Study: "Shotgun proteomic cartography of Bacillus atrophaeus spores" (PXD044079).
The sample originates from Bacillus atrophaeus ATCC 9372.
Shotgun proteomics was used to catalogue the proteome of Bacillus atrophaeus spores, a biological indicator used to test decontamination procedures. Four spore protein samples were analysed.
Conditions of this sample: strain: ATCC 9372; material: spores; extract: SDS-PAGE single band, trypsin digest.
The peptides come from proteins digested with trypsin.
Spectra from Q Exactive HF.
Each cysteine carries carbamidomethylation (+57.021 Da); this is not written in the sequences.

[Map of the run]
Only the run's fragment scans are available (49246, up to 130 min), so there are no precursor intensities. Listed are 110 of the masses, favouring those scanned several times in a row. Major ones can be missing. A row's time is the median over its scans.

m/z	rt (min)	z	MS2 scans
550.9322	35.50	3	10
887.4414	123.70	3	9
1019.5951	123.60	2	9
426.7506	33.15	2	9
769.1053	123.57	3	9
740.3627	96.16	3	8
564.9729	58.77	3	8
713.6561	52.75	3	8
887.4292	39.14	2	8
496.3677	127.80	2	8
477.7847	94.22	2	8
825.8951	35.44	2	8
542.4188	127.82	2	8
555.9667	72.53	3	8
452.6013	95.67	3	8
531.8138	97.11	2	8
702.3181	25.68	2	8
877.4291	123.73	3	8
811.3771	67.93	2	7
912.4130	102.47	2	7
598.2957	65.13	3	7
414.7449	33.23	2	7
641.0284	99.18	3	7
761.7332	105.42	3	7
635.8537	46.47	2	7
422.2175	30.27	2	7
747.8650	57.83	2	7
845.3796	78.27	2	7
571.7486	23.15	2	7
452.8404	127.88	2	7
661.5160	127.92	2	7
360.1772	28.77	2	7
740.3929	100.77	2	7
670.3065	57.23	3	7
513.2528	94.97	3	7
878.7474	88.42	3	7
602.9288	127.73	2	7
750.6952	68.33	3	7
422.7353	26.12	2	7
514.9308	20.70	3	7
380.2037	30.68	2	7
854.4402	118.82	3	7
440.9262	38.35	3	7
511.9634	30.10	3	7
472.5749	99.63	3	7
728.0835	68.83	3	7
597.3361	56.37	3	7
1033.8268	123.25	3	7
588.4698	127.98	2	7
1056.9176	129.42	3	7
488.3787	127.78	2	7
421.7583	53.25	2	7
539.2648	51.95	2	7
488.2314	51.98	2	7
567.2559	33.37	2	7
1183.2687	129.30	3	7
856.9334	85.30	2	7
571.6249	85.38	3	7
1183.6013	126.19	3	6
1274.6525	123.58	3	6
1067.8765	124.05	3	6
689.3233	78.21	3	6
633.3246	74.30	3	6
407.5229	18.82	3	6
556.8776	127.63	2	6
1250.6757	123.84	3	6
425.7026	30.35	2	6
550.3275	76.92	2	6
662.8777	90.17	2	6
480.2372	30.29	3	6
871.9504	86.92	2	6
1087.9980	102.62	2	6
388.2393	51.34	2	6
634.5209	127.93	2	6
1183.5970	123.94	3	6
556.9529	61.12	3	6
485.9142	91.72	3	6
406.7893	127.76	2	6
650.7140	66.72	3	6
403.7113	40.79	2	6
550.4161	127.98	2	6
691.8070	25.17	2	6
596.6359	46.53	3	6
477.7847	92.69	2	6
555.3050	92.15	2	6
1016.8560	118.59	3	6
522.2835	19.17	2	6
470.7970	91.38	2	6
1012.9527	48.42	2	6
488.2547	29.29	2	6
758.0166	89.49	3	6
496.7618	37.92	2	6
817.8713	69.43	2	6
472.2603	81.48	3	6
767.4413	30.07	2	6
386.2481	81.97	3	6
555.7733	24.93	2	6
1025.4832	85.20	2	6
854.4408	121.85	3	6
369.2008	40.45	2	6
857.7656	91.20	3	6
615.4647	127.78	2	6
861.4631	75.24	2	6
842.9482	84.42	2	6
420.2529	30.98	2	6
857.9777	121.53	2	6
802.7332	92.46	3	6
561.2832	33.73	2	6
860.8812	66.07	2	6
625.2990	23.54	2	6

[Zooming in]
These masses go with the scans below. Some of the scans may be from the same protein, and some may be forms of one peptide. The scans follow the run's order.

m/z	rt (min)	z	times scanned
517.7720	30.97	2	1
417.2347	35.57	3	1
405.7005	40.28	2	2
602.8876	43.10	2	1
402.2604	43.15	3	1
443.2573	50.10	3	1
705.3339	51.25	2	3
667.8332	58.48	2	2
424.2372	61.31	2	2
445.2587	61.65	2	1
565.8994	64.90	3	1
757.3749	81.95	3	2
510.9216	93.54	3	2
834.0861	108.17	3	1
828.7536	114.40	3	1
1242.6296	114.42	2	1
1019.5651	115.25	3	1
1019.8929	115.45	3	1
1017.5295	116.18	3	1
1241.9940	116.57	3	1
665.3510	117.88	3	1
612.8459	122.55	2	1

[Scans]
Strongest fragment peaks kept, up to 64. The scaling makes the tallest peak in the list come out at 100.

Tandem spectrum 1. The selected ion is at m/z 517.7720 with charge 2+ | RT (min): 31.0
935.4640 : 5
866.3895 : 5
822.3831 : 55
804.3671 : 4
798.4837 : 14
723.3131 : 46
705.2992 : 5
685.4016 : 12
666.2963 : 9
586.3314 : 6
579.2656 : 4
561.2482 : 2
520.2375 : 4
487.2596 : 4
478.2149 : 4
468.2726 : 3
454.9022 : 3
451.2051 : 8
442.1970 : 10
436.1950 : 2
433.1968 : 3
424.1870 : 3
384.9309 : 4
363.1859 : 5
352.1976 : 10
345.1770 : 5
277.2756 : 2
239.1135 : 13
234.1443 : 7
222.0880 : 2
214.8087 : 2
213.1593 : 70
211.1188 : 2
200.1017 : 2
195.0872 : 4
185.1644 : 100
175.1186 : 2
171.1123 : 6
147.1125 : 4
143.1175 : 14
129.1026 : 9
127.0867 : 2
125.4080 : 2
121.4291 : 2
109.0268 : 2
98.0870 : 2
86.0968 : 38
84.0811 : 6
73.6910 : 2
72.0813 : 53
Potential peptides:
#1 VLVGSTDESK 0.99
From: Transport permease protein (BATR1942_00945, A0ABM5LTH9)
Assigned peaks:
72.0813  imm V
84.0811  imm K-NH3
86.0968  imm L/I
129.1026  y1-H2O
147.1125  y1
185.1644  a2
213.1593  b2
234.1443  y2
345.1770  y3-H2O
363.1859  y3
478.2149  y4
561.2482  y5-H2O
579.2656  y5
666.2963  y6
705.2992  y7-H2O
723.3131  y7
804.3671  y8-H2O
822.3831  y8
935.4640  y9

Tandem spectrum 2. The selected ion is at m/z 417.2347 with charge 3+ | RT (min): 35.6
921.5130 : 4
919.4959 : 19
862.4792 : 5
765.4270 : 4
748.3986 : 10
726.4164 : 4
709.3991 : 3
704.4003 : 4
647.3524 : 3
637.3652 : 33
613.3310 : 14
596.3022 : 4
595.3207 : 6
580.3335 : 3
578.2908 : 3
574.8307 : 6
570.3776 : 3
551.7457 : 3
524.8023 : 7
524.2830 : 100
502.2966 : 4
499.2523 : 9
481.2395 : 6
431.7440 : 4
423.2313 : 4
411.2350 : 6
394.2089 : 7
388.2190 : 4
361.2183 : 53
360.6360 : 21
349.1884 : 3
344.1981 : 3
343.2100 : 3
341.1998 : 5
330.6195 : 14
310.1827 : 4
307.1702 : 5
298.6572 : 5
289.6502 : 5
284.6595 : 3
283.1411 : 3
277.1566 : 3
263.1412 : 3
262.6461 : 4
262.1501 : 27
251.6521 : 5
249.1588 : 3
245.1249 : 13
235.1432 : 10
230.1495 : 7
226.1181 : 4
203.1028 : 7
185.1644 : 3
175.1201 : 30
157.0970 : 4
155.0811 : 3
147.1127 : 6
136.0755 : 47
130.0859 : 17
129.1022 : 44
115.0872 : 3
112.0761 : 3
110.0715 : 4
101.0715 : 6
Potential peptides:
#1 TTKGPQIYVSR 0.99
From: Transcription termination/antitermination protein NusA (nusA, A0ABM5LWM3)
Assigned peaks:
101.0715  imm Q
136.0755  imm Y
155.0811  int(GP)
157.0970  b3-H2O 2+
175.1201  y1
203.1028  b2
226.1181  int(PQ)
230.1495  int(TK)
235.1432  int(YV-CO)
245.1249  y2-NH3
249.1588  int(IY-CO)
262.1501  y2
262.6461  y4 2+
263.1412  int(YV)
277.1566  int(IY)
283.1411  int(GPQ)
298.6572  b6-NH3 2+
307.1702  b6 2+
310.1827  y5-H2O 2+
343.2100  y3-H2O
344.1981  y3-NH3
361.2183  y3
388.2190  b4
411.2350  precursor-H2O 3+
423.2313  y7-NH3 2+
431.7440  y7 2+
524.2830  y4
574.8307  y10 2+
595.3207  b6-H2O
596.3022  b6-NH3
613.3310  b6
637.3652  y5
709.3991  b7-NH3
726.4164  b7
748.3986  y6-NH3
765.4270  y6
862.4792  y7
919.4959  y8

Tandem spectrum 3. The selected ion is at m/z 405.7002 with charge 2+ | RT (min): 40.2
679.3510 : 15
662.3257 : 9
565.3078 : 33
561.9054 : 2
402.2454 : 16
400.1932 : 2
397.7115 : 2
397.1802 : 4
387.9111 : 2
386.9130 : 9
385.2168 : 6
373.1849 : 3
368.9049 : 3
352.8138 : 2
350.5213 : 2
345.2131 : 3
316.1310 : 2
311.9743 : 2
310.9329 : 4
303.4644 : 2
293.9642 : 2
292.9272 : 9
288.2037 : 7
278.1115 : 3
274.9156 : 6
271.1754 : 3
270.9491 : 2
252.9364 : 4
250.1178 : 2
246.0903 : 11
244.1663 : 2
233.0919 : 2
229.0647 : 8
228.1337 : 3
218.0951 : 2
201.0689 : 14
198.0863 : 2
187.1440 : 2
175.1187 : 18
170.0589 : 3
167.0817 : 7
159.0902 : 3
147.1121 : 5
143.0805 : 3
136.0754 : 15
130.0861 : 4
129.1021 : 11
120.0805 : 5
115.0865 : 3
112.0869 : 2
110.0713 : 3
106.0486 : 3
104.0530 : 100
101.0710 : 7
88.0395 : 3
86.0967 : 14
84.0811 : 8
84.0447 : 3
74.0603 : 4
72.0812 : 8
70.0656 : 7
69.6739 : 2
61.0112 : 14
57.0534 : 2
Potential peptides: unidentified

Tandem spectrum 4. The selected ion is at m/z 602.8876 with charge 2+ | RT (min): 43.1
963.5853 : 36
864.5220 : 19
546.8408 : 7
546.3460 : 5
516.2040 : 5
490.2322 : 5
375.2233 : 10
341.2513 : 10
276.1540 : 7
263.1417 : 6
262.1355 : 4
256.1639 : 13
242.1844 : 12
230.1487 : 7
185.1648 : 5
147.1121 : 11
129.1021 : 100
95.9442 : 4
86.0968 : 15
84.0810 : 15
Potential peptides:
#1 IKVFITKVEK 0.99
From: Transcription termination/antitermination protein NusA (nusA, A0ABM5LWM3)
Assigned peaks:
84.0810  imm K-NH3
86.0968  imm L/I
129.1021  y1-H2O
147.1121  y1
230.1487  int(TK)
242.1844  b2
276.1540  y2
341.2513  b3
375.2233  y3
546.3460  y9 2+
864.5220  y7
963.5853  y8

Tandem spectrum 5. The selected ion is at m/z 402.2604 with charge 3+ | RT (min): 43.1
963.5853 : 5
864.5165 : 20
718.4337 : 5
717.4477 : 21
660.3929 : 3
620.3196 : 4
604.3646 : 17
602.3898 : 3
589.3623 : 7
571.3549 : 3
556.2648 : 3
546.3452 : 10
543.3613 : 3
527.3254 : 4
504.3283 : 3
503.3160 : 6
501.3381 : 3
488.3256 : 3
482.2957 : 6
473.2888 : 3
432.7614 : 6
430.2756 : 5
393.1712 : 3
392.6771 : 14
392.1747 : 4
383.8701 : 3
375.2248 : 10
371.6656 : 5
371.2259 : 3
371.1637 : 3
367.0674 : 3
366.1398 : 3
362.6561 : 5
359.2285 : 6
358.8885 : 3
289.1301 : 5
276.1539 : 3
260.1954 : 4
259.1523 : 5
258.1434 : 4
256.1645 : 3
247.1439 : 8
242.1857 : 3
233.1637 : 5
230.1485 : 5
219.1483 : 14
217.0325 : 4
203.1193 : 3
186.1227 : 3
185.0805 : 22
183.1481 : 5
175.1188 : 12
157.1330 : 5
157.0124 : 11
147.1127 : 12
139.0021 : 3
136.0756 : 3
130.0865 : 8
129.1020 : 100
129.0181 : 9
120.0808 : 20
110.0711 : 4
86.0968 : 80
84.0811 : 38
Same neutral mass as scan 4, at another charge and at about the same time. Shared peaks include scan 4's b2, y1, y2, y3, y7, y8 and y9 2+.
Potential peptides:
#1 IKVFITKVEK 0.99
From: Transcription termination/antitermination protein NusA (nusA, A0ABM5LWM3)
Assigned peaks:
84.0811  imm K-NH3
86.0968  imm L/I
120.0808  imm F
129.1020  y1-H2O
130.0865  y1-NH3
147.1127  y1
242.1857  b2
258.1434  y2-H2O
276.1539  y2
359.2285  y6 2+
375.2248  y3
432.7614  y7 2+
473.2888  y8-H2O 2+
482.2957  y8 2+
488.3256  b4
503.3160  y4
546.3452  y9 2+
604.3646  y5
717.4477  y6
864.5165  y7
963.5853  y8

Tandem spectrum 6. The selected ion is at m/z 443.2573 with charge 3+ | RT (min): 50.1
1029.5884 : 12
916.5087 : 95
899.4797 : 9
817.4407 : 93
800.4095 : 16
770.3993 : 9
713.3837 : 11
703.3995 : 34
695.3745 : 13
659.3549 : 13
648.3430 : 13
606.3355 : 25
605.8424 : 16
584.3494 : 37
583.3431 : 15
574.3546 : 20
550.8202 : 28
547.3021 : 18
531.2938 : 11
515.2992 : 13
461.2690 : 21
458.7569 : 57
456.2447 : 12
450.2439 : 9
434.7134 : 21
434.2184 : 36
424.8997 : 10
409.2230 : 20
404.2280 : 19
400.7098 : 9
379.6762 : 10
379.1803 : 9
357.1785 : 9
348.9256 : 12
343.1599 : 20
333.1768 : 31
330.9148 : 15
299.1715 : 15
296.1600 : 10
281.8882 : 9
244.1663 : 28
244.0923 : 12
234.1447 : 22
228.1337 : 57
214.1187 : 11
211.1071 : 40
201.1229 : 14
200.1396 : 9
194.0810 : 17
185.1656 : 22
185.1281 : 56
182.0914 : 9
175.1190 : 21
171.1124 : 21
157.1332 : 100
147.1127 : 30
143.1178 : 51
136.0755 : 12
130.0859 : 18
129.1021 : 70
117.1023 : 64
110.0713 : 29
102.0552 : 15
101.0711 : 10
Potential peptides:
#1 VQAIVNELKGEK 0.99
From: Transcription termination/antitermination protein NusA (nusA, A0ABM5LWM3)
Assigned peaks:
101.0711  imm Q
102.0552  imm E
129.1021  y1-H2O
130.0859  y1-NH3
147.1127  y1
157.1332  int(AI-CO)
185.1281  int(AI)
200.1396  a2
211.1071  b2-NH3
214.1187  int(VN)
228.1337  b2
244.0923  int(NE)
299.1715  b3
333.1768  y3
343.1599  int(VNE)
357.1785  int(NEL)
400.7098  y7-NH3 2+
409.2230  y7 2+
450.2439  y8-NH3 2+
456.2447  int(IVNE)
458.7569  y8 2+
461.2690  y4
515.2992  y9 2+
550.8202  y10 2+
574.3546  y5
605.8424  y11-H2O 2+
606.3355  y11-NH3 2+
703.3995  y6
800.4095  y7-NH3
817.4407  y7
899.4797  y8-NH3
916.5087  y8
1029.5884  y9

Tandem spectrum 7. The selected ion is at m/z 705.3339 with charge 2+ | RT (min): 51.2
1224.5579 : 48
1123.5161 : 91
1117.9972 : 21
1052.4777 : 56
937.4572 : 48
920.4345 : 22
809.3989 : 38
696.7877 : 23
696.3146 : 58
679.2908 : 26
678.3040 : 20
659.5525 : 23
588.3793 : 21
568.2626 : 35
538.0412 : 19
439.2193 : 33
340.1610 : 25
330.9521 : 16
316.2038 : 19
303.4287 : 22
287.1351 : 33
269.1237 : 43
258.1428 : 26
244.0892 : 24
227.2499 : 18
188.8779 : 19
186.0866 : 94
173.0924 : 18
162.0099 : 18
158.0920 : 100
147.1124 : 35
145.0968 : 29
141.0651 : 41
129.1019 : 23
Potential peptides:
#1 NATADQIQEYEK 0.99
From: Transport permease protein (BATR1942_00945, A0ABM5LTH9)
Assigned peaks:
129.1019  y1-H2O
145.0968  int(AT-CO)
147.1124  y1
158.0920  a2
173.0924  int(AT)
186.0866  b2
244.0892  int(DQ)
258.1428  y2-H2O
269.1237  b3-H2O
287.1351  b3
340.1610  b4-H2O
439.2193  y3
568.2626  y4
678.3040  y5-H2O
679.2908  y5-NH3
696.3146  y5
809.3989  y6
920.4345  y7-NH3
937.4572  y7
1052.4777  y8
1123.5161  y9
1224.5579  y10

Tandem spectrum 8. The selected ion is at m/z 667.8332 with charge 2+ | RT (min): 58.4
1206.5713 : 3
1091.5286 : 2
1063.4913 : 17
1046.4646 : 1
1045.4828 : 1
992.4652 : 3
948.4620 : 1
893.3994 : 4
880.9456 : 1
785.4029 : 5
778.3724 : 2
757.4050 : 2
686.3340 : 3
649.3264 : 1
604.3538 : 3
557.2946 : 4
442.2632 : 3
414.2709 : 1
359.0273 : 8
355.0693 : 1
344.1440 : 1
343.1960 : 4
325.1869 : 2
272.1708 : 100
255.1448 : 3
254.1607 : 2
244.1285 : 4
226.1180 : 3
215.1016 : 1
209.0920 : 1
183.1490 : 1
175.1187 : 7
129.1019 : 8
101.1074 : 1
Potential peptides:
#1 KDVVDEVYDPR 0.99
From: Transcription termination/antitermination protein NusA (nusA, A0ABM5LWM3)
Assigned peaks:
101.1074  a1
175.1187  y1
215.1016  int(DV)
226.1180  b2-H2O
244.1285  b2
254.1607  y2-H2O
255.1448  y2-NH3
272.1708  y2
325.1869  b3-H2O
343.1960  b3
344.1440  int(VDE)
414.2709  a4
442.2632  b4
557.2946  b5
649.3264  y5
686.3340  b6
757.4050  a7
778.3724  y6
785.4029  b7
893.3994  y7
948.4620  b8
992.4652  y8
1045.4828  b9-H2O
1046.4646  b9-NH3
1063.4913  b9
1091.5286  y9
1206.5713  y10

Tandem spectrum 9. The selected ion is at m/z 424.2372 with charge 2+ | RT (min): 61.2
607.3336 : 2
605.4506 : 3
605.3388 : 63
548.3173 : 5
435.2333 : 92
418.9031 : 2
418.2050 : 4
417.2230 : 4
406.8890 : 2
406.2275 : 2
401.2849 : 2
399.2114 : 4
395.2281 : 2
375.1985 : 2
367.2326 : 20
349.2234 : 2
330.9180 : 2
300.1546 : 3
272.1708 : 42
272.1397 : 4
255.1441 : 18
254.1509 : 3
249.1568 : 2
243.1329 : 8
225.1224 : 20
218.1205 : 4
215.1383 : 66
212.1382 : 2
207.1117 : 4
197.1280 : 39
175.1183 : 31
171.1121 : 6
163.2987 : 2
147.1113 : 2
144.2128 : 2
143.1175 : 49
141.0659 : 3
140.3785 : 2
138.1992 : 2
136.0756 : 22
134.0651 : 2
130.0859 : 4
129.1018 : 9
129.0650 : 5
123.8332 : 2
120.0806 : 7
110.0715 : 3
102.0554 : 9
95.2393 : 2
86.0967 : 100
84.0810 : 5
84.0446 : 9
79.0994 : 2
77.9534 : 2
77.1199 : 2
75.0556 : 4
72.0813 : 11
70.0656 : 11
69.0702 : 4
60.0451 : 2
Potential peptides:
#1 ELGIYPR 0.99
From: Transcription termination/antitermination protein NusA (nusA, A0ABM5LWM3)
Assigned peaks:
70.0656  imm P
84.0446  imm E-H2O
86.0967  imm L/I
102.0554  a1
136.0756  imm Y
143.1175  int(LG-CO)
171.1121  int(LG)
175.1183  y1
215.1383  a2
225.1224  b2-H2O
243.1329  b2
255.1441  y2-NH3
272.1708  y2
300.1546  b3
395.2281  b4-H2O
417.2230  y3-H2O
418.2050  y3-NH3
435.2333  y3
548.3173  y4
605.3388  y5

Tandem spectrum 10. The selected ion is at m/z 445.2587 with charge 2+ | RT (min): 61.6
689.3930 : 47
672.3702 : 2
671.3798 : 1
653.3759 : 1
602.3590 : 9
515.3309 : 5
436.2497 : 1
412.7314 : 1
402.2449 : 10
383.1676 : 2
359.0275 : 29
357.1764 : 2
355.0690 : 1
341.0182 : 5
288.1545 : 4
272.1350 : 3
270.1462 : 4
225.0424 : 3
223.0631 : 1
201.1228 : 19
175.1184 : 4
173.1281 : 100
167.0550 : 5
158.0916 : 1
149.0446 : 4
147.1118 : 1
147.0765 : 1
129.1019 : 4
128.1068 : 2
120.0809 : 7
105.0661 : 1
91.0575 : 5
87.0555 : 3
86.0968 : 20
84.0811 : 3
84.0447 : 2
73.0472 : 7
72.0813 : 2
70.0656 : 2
Potential peptides:
#1 SISSLINR 0.99
From: Transport permease protein (BATR1942_00945, A0ABM5LTH9)
Assigned peaks:
86.0968  imm L/I
87.0555  imm N
158.0916  y1-NH3
173.1281  a2
175.1184  y1
201.1228  b2
270.1462  b3-H2O
272.1350  y2-NH3
288.1545  b3
357.1764  b4-H2O
402.2449  y3
436.2497  precursor-H2O 2+
515.3309  y4
602.3590  y5
671.3798  y6-H2O
672.3702  y6-NH3
689.3930  y6

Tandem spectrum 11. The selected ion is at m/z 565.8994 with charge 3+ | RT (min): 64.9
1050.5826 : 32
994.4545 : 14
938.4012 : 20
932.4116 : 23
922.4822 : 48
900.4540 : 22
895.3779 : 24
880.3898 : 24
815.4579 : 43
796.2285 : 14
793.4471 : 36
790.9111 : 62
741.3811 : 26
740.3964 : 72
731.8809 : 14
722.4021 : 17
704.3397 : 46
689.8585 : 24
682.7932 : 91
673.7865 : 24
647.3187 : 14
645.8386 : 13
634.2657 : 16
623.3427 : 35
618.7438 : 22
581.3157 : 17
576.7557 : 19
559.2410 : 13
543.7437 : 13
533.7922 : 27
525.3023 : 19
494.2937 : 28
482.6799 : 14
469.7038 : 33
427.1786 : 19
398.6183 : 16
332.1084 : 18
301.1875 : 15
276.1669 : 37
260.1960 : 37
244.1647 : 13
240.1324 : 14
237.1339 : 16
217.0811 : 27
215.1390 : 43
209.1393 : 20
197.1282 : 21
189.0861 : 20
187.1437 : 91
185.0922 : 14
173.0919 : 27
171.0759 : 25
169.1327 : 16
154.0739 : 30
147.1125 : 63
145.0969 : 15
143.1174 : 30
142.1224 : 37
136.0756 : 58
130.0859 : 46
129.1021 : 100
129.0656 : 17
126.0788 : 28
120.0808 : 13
Potential peptides:
#1 TDDPDVDPVGSCVGPK with a calcium ion in place of two protons (+37.947 Da) (unlocalised) 0.90
From: Transcription termination/antitermination protein NusA (nusA, A0ABM5LWM3)
Assigned peaks:
129.1021  y1-H2O
130.0859  y1-NH3
147.1125  y1
189.0861  a2
217.0811  b2
244.1647  y2
301.1875  y3
332.1084  b3
427.1786  int(DPDV)
576.7557  y11 2+
634.2657  y12 2+
647.3187  y6
673.7865  y13-H2O 2+
682.7932  y13 2+
704.3397  y7
796.2285  b7
900.4540  y9

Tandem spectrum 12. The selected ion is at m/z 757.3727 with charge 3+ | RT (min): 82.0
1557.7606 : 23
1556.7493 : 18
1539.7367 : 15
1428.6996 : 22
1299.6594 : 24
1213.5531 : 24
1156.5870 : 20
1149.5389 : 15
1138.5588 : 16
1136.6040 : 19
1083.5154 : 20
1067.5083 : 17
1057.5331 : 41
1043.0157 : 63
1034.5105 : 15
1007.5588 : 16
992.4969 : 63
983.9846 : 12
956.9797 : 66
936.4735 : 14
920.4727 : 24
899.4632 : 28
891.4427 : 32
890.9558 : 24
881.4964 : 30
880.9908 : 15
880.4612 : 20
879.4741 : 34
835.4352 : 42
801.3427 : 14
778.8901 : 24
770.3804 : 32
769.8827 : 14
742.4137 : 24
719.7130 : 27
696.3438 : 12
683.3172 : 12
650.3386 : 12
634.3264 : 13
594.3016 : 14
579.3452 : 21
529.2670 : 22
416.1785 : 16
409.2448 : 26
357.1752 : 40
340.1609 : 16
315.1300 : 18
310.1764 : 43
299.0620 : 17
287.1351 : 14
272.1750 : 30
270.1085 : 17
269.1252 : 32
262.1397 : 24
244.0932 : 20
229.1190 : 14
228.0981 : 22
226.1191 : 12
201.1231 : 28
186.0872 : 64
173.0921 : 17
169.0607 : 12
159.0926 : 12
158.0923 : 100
Compared with scan 7, the neutral mass is about 860.44 Da heavier. Shared peaks include scan 7's b2 and b3. Moved by the same mass: scan 7's y1 to 1007.5588 (y8 here), y3 to 1299.6594 (y10 here), y4 to 1428.6996 (y11 here).
Potential peptides:
#1 NATADQIQEYEKHYGIVYK 0.99
From: Transport permease protein (BATR1942_00945, A0ABM5LTH9)
Assigned peaks:
158.0923  a2
169.0607  b2-NH3
173.0921  int(AT)
186.0872  b2
244.0932  int(DQ)
269.1252  b3-H2O
270.1085  b3-NH3
287.1351  b3
310.1764  y2
315.1300  int(ADQ)
340.1609  b4-H2O
409.2448  y3
416.1785  int(TADQ)
579.3452  y5
650.3386  y10 2+
742.4137  y6
769.8827  y12-H2O 2+
770.3804  y12-NH3 2+
778.8901  y12 2+
835.4352  y13 2+
879.4741  y7
890.9558  y14-NH3 2+
899.4632  y14 2+
956.9797  y15 2+
983.9846  y16-NH3 2+
992.4969  y16 2+
1007.5588  y8
1034.5105  y17-NH3 2+
1043.0157  y17 2+
1136.6040  y9
1299.6594  y10
1428.6996  y11
1539.7367  y12-NH3
Likely co-fragmented peptide: DIQVHETLMAIDK [z=2] - b2 229.1190, y2 262.1397, b3 357.1752, y8 920.4727, b8 936.4735, y9 1057.5331, b10 1138.5588

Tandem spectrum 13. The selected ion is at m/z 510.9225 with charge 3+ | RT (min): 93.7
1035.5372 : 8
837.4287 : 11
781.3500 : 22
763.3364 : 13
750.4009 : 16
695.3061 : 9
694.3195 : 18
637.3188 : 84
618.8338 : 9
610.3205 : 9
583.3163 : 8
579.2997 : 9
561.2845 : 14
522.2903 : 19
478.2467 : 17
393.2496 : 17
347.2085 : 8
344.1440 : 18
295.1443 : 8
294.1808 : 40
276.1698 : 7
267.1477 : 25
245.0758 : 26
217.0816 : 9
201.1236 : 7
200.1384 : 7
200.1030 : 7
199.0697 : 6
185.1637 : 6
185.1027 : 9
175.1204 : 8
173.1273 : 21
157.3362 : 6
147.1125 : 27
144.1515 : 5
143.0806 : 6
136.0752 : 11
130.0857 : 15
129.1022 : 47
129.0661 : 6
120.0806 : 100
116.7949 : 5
Potential peptides:
#1 KAFMTDSIDEVFK 0.99
From: Transport permease protein (BATR1942_00945, A0ABM5LTH9)
Assigned peaks:
120.0806  imm F
129.1022  y1-H2O
130.0857  y1-NH3
147.1125  y1
173.1273  int(SI-CO)
199.0697  int(TD-H2O)
200.1384  b2
201.1236  int(SI)
217.0816  int(TD)
245.0758  int(DE)
276.1698  y2-H2O
294.1808  y2
344.1440  int(DEV)
347.2085  b3
393.2496  y3
478.2467  b4
522.2903  y4
561.2845  b5-H2O
579.2997  b5
637.3188  y5
694.3195  b6
750.4009  y6
763.3364  b7-H2O
781.3500  b7
837.4287  y7

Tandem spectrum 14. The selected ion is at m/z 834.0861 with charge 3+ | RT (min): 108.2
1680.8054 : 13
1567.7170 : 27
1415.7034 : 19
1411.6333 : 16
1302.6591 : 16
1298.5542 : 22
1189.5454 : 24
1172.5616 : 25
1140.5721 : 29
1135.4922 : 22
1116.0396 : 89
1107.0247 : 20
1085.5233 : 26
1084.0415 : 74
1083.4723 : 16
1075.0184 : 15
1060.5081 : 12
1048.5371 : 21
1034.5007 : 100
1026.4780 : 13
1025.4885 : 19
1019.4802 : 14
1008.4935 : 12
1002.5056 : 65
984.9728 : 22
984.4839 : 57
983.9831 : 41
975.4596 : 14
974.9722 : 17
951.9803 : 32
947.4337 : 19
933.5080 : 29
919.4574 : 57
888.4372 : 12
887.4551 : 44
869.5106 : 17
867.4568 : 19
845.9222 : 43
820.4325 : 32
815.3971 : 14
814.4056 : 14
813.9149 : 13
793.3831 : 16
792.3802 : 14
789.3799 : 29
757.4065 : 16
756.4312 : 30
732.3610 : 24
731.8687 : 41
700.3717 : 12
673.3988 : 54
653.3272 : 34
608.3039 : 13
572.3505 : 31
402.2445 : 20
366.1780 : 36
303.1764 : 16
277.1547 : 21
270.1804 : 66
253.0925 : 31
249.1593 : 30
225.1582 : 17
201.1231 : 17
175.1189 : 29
Potential peptides:
#1 GVIYTEFIDREEDIM[Oxidation]TGIVQR 0.99
From: Transcription termination/antitermination protein NusA (nusA, A0ABM5LWM3)
Assigned peaks:
175.1189  y1
249.1593  int(IY-CO)
270.1804  b3
277.1547  int(IY)
303.1764  y2
402.2445  y3
572.3505  y5
653.3272  b11-H2O 2+
673.3988  y6
731.8687  y12 2+
756.4312  y7-CH4SO
789.3799  y13 2+
820.4325  y7
845.9222  y14 2+
887.4551  y15-CH4SO 2+
919.4574  y15 2+
933.5080  y8
951.9803  y16-CH4SO 2+
974.9722  y16-H2O 2+
975.4596  y16-NH3 2+
983.9831  y16 2+
984.4839  y16 2+ isotope
1002.5056  y17-CH4SO 2+
1025.4885  y17-H2O 2+
1034.5007  y17 2+
1048.5371  y9
1107.0247  y18-H2O 2+
1116.0396  y18 2+
1140.5721  y19-CH4SO 2+
1172.5616  y19 2+
1567.7170  b13
1680.8054  b14

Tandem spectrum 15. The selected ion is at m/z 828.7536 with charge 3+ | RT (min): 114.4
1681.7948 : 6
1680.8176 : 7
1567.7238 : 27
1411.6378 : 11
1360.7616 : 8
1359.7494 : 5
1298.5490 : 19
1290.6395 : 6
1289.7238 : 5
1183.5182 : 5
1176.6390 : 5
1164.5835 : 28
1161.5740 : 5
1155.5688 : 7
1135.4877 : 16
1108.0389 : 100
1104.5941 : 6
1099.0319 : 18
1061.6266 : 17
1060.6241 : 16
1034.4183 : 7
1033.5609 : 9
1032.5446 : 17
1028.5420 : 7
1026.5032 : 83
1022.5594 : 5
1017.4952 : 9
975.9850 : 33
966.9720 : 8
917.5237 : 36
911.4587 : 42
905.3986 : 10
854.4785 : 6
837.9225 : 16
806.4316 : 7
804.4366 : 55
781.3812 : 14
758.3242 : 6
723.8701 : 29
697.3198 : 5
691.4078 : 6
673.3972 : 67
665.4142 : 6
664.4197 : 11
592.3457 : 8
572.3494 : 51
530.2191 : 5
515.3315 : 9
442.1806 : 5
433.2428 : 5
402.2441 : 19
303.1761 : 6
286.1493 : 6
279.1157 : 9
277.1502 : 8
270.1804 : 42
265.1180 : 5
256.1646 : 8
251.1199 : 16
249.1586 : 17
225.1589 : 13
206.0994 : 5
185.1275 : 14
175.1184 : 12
Against scan 14, the neutral mass is about 16.00 Da lighter. The peaks in common include scan 14's b3, b13, b14, y1, y2, y3, y5 and y6. Shifted by that mass, divided by the ion's charge: that scan's y7 to 804.4366, y8 to 917.5237, y9 to 1032.5446, y12 2+ to 723.8701, y13 2+ to 781.3812.
Potential peptides:
#1 GVIYTEFIDREEDIMTGIVQR 0.99
From: Transcription termination/antitermination protein NusA (nusA, A0ABM5LWM3)
Assigned peaks:
175.1184  y1
265.1180  int(YT)
270.1804  b3
286.1493  y2-NH3
303.1761  y2
402.2441  y3
433.2428  b4
515.3315  y4
530.2191  int(DREE)
572.3494  y5
673.3972  y6
723.8701  y12 2+
781.3812  y13 2+
804.4366  y7
837.9225  y14 2+
911.4587  y15 2+
917.5237  y8
966.9720  y16-H2O 2+
975.9850  y16 2+
1017.4952  y17-H2O 2+
1026.5032  y17 2+
1032.5446  y9
1099.0319  y18-H2O 2+
1108.0389  y18 2+
1155.5688  b20 2+
1164.5835  y19 2+
1290.6395  y11
1567.7238  b13
1680.8176  b14

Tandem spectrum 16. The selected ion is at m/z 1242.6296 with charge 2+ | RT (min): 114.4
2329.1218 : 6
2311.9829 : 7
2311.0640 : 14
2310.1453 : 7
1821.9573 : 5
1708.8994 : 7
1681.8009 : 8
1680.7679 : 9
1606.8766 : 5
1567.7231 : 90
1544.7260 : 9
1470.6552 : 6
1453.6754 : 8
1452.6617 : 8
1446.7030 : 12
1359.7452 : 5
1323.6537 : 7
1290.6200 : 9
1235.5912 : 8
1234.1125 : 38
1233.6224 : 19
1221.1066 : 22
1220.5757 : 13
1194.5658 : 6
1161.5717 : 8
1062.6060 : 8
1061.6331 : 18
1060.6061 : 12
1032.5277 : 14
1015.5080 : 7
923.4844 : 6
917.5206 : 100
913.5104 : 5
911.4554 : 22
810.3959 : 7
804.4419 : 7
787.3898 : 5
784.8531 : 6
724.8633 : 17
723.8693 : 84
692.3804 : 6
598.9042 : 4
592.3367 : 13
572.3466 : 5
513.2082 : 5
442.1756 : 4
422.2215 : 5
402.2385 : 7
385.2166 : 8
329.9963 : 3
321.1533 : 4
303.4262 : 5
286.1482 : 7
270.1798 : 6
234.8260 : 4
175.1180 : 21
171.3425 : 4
The same neutral mass as scan 15, at another charge and at about the same time. Recurring here: that scan's y1, y3, y5, y7, y8, y11, y12 2+ and y15 2+.
Potential peptides:
#1 GVIYTEFIDREEDIMTGIVQR 0.99
From: Transcription termination/antitermination protein NusA (nusA, A0ABM5LWM3)
Assigned peaks:
175.1180  y1
270.1798  b3
286.1482  y2-NH3
385.2166  y3-NH3
402.2385  y3
572.3466  y5
723.8693  y12 2+
804.4419  y7
810.3959  b7
911.4554  y15 2+
917.5206  y8
923.4844  b8
1015.5080  y9-NH3
1161.5717  y10
1233.6224  precursor-H2O 2+
1234.1125  precursor-NH3 2+
1290.6200  y11
1323.6537  b11
1544.7260  y13-NH3
1567.7231  b13
2310.1453  b20

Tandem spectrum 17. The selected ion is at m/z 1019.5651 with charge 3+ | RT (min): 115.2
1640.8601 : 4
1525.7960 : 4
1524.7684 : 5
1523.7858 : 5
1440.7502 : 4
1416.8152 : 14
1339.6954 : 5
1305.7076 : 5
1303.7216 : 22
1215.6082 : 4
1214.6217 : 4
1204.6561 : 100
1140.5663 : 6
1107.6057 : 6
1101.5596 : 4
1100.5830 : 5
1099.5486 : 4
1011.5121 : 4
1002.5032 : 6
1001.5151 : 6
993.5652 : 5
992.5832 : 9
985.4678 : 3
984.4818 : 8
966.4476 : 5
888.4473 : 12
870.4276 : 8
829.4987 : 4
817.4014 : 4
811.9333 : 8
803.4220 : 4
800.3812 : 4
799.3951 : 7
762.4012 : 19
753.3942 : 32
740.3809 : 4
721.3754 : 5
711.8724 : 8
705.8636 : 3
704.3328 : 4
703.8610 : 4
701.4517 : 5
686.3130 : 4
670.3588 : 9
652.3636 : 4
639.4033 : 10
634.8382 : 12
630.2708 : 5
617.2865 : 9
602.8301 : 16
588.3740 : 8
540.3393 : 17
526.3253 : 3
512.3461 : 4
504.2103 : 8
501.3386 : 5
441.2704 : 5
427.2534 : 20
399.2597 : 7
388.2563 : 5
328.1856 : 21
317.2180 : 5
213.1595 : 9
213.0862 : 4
Potential peptides:
#1 VLDVIVNEEEKATTVIVPDYQLSLAIGK 0.99
From: Transcription termination/antitermination protein NusA (nusA, A0ABM5LWM3)
Assigned peaks:
213.0862  int(PD)
213.1595  b2
317.2180  y3
328.1856  b3
388.2563  y4
399.2597  a4
427.2534  b4
441.2704  int(LDVI)
501.3386  y5
504.2103  int(PDYQ)
512.3461  a5
540.3393  b5
588.3740  y6
602.8301  y11 2+
617.2865  int(PDYQL)
634.8382  b11 2+
639.4033  b6
652.3636  y12 2+
670.3588  b12 2+
701.4517  y7
711.8724  b13-H2O 2+
762.4012  b14-H2O 2+
811.9333  b15-H2O 2+
829.4987  y8
992.5832  y9
1107.6057  y10
1140.5663  b10
1204.6561  y11
1303.7216  y12
1339.6954  b12
1416.8152  y13
1440.7502  b13
1523.7858  b14-H2O
1524.7684  b14-NH3
1640.8601  b15

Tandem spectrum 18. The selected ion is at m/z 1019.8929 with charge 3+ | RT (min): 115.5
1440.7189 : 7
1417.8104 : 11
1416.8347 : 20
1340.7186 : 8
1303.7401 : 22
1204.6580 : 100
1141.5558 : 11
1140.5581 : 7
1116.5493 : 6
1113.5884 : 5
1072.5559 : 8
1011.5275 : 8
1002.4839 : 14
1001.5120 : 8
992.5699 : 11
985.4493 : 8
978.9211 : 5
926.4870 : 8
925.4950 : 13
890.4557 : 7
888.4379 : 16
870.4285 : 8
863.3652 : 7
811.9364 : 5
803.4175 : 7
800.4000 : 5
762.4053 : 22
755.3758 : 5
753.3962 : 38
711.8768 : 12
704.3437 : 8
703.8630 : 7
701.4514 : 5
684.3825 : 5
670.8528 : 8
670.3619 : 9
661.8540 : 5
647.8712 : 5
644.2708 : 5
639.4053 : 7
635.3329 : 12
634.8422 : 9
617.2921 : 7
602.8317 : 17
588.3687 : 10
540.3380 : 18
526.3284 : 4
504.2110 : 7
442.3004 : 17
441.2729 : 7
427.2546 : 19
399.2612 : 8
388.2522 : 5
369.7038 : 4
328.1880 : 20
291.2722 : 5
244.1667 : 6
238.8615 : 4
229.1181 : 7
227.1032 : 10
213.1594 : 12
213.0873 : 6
Relative to scan 17, this peptide measures about 0.98 Da heavier. The peaks in common include that scan's y4, y6, y7, y9, y11, y11 2+, y12 and y13. Shifted by that mass, divided by the ion's charge: that scan's b10 to 1141.5558, b11 2+ to 635.3329, b12 2+ to 670.8528.
Potential peptides:
#1 VLDVIVN[Deamidated]EEEKATTVIVPDYQLSLAIGK 0.65
#2 VLDVIVNEEEKATTVIVPDYQLSLAIGK via the M+1 peak 0.10
From: Transcription termination/antitermination protein NusA (nusA, A0ABM5LWM3), if the peptide is right
Assigned peaks, taking the likeliest candidate:
213.0873  int(PD)
213.1594  b2
229.1181  int(LD)
328.1880  b3
388.2522  y4
399.2612  a4
427.2546  b4
441.2729  int(LDVI)
504.2110  int(PDYQ)
540.3380  b5
588.3687  y6
602.8317  y11 2+
617.2921  int(PDYQL)
635.3329  b11 2+
639.4053  b6
661.8540  b12-H2O 2+
670.8528  b12 2+
701.4514  y7
992.5699  y9
1141.5558  b10
1204.6580  y11
1303.7401  y12
1340.7186  b12
1416.8347  y13

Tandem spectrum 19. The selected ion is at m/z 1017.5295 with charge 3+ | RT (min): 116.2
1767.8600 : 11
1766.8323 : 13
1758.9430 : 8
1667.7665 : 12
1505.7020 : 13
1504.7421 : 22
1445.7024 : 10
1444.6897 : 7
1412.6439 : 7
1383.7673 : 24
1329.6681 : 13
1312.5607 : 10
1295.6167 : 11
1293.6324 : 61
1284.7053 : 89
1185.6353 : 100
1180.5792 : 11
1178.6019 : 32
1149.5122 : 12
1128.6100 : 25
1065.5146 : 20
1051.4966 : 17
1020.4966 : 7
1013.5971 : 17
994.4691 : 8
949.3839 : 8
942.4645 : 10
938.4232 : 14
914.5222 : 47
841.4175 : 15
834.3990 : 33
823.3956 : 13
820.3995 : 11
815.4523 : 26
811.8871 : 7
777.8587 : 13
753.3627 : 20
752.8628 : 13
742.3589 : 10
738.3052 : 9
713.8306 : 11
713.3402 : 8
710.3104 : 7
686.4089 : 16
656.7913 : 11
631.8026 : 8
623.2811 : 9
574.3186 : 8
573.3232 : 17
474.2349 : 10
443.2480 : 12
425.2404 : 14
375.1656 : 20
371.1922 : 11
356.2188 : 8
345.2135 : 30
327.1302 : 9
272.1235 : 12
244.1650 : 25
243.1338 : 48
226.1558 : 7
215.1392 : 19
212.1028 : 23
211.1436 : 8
Potential peptides:
#1 LEISIDDAHAIDPNYVVGDVVEIEVTPK 0.90
From: Transcription termination/antitermination protein NusA (nusA, A0ABM5LWM3)
Assigned peaks:
212.1028  int(PN)
215.1392  a2
226.1558  y2-H2O
243.1338  b2
244.1650  y2
272.1235  int(VGD)
327.1302  int(DPN)
345.2135  y3
356.2188  b3
371.1922  int(VVGD)
375.1656  int(PNY)
425.2404  b4-H2O
443.2480  b4
474.2349  int(PNYV)
573.3232  y5
686.4089  y6
752.8628  b14 2+
753.3627  b14 2+ isotope
815.4523  y7
834.3990  b15 2+
914.5222  y8
994.4691  b9
1013.5971  y9
1065.5146  b10
1128.6100  y10
1178.6019  b11
1185.6353  y11
1284.7053  y12
1293.6324  b12
1295.6167  b24-NH3 2+
1383.7673  y13
1504.7421  b14
1667.7665  b15
1766.8323  b16

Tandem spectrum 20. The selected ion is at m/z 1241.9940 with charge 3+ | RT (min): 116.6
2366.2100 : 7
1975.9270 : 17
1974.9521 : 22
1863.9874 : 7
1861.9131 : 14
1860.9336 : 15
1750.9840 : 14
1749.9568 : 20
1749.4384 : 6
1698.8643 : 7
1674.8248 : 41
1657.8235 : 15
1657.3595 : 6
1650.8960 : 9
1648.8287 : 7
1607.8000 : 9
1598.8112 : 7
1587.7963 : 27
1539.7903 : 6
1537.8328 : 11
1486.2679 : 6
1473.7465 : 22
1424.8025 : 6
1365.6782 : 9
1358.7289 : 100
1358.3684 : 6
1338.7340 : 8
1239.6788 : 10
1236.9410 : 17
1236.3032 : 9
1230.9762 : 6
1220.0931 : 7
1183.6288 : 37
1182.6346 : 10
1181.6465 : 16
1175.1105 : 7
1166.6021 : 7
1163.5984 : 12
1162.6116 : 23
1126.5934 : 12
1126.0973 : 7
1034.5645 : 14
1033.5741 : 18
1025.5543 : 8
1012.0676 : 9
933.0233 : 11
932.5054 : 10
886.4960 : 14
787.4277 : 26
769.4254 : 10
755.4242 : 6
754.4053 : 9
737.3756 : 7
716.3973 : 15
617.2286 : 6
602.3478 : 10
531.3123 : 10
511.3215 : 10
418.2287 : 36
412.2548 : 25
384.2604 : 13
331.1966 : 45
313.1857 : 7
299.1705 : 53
Potential peptides:
#1 VQAIVNELKGEKIDIVNWSNDPVEFVANALSPSK 0.99
From: Transcription termination/antitermination protein NusA (nusA, A0ABM5LWM3)
Assigned peaks:
299.1705  b3
313.1857  y3-H2O
331.1966  y3
384.2604  a4
412.2548  b4
418.2287  y4
511.3215  b5
531.3123  y5
602.3478  y6
716.3973  y7
737.3756  y14 2+
754.4053  b7
769.4254  b14 2+
787.4277  y8
886.4960  y9
1025.5543  b18 2+
1033.5741  y10
1126.0973  b20 2+
1126.5934  b20 2+ isotope
1162.6116  y11
1175.1105  b21-NH3 2+
1181.6465  b11
1183.6288  b21 2+
1236.3032  precursor-NH3 3+
1358.7289  y13
1473.7465  y14
1587.7963  y15
1598.8112  y29-NH3 2+
1674.8248  y16
1974.9521  y18
2366.2100  b21

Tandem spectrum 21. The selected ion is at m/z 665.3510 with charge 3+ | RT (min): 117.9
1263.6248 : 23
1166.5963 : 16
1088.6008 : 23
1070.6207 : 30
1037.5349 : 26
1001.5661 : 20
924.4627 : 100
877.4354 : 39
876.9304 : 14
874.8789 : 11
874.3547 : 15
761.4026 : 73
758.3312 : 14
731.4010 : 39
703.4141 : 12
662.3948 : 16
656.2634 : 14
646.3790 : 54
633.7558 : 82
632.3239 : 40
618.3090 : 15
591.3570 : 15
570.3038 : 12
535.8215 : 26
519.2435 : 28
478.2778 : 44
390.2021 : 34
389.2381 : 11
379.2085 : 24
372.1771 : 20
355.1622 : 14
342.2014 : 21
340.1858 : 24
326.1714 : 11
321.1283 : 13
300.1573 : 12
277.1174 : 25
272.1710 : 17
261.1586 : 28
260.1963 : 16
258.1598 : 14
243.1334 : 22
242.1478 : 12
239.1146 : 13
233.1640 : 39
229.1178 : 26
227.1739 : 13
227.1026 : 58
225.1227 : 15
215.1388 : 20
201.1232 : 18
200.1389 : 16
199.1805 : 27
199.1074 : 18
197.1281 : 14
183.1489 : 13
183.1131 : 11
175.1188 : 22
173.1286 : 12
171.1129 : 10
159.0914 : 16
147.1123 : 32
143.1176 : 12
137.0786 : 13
Potential peptides:
#1 LFEIEVPEIYDGTVELK 0.99
From: Transcription termination/antitermination protein NusA (nusA, A0ABM5LWM3)
Assigned peaks:
147.1123  y1
233.1640  a2
260.1963  y2
261.1586  b2
326.1714  int(EVP)
340.1858  int(PEI)
342.2014  int(IEV)
372.1771  int(EIE)
389.2381  y3
390.2021  b3
519.2435  int(FEIE)
632.3239  b5
646.3790  y6
731.4010  b6
761.4026  y7
924.4627  y8
1037.5349  y9
1166.5963  y10
1263.6248  y11

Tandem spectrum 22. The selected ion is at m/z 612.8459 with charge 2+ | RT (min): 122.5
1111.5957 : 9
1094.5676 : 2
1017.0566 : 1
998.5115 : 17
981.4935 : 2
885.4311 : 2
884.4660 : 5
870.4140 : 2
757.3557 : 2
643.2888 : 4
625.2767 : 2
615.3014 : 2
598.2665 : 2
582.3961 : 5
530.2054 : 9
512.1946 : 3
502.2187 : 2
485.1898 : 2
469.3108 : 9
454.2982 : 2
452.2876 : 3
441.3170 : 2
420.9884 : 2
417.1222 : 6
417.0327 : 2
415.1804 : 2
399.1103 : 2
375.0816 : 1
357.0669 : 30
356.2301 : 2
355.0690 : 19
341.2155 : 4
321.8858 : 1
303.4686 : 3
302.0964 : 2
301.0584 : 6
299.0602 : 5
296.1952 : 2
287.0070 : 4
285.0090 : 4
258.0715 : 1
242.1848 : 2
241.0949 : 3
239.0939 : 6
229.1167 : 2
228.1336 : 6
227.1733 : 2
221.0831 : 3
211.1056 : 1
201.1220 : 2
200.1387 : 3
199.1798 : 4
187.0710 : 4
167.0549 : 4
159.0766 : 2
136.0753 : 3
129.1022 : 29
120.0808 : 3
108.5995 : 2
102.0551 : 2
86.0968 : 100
Potential peptides: unassigned

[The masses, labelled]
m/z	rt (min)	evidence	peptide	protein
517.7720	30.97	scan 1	VLVGSTDESK	Transport permease protein (A0ABM5LTH9)
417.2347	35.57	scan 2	TTKGPQIYVSR	nusA
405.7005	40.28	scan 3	unknown	-
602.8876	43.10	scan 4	IKVFITKVEK	nusA
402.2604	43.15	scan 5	IKVFITKVEK	nusA
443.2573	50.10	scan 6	VQAIVNELKGEK	nusA
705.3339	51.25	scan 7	NATADQIQEYEK	Transport permease protein (A0ABM5LTH9)
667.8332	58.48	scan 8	KDVVDEVYDPR	nusA
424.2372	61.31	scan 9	ELGIYPR	nusA
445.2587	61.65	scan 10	SISSLINR	Transport permease protein (A0ABM5LTH9)
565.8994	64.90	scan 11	TDDPDVDPVGSCVGPK and a calcium ion in place of two protons (+37.947 Da), position not fixed by the fragments	nusA
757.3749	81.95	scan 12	NATADQIQEYEKHYGIVYK	Transport permease protein (A0ABM5LTH9)
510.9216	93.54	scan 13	KAFMTDSIDEVFK	Transport permease protein (A0ABM5LTH9)
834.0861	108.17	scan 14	GVIYTEFIDREEDIM[Oxidation]TGIVQR	nusA
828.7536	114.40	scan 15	GVIYTEFIDREEDIMTGIVQR	nusA
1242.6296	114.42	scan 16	GVIYTEFIDREEDIMTGIVQR	nusA
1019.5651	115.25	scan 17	VLDVIVNEEEKATTVIVPDYQLSLAIGK	nusA
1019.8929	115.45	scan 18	VLDVIVN[Deamidated]EEEKATTVIVPDYQLSLAIGK (uncertain)	nusA, if the peptide is right
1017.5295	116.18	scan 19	LEISIDDAHAIDPNYVVGDVVEIEVTPK	nusA
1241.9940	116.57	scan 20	VQAIVNELKGEKIDIVNWSNDPVEFVANALSPSK	nusA
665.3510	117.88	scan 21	LFEIEVPEIYDGTVELK	nusA
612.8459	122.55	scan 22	unknown	-

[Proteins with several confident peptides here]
- Scans 1, 7, 10, 12 and 13: 5 peptides of Transport permease protein (BATR1942_00945, A0ABM5LTH9). These scans cover residues 3-10, 50-59 and 225-256 of its 291 residues.
- Scans 2, 4, 5, 6, 8, 9, 11, 14, 15, 16, 17, 19, 20 and 21: 11 peptides of Transcription termination/antitermination protein NusA (nusA, A0ABM5LWM3). These scans cover residues 62-100, 124-144, 178-198, 207-223, 239-254, 258-319 and 345-351 of its 372 residues. Scan 18 may belong here too.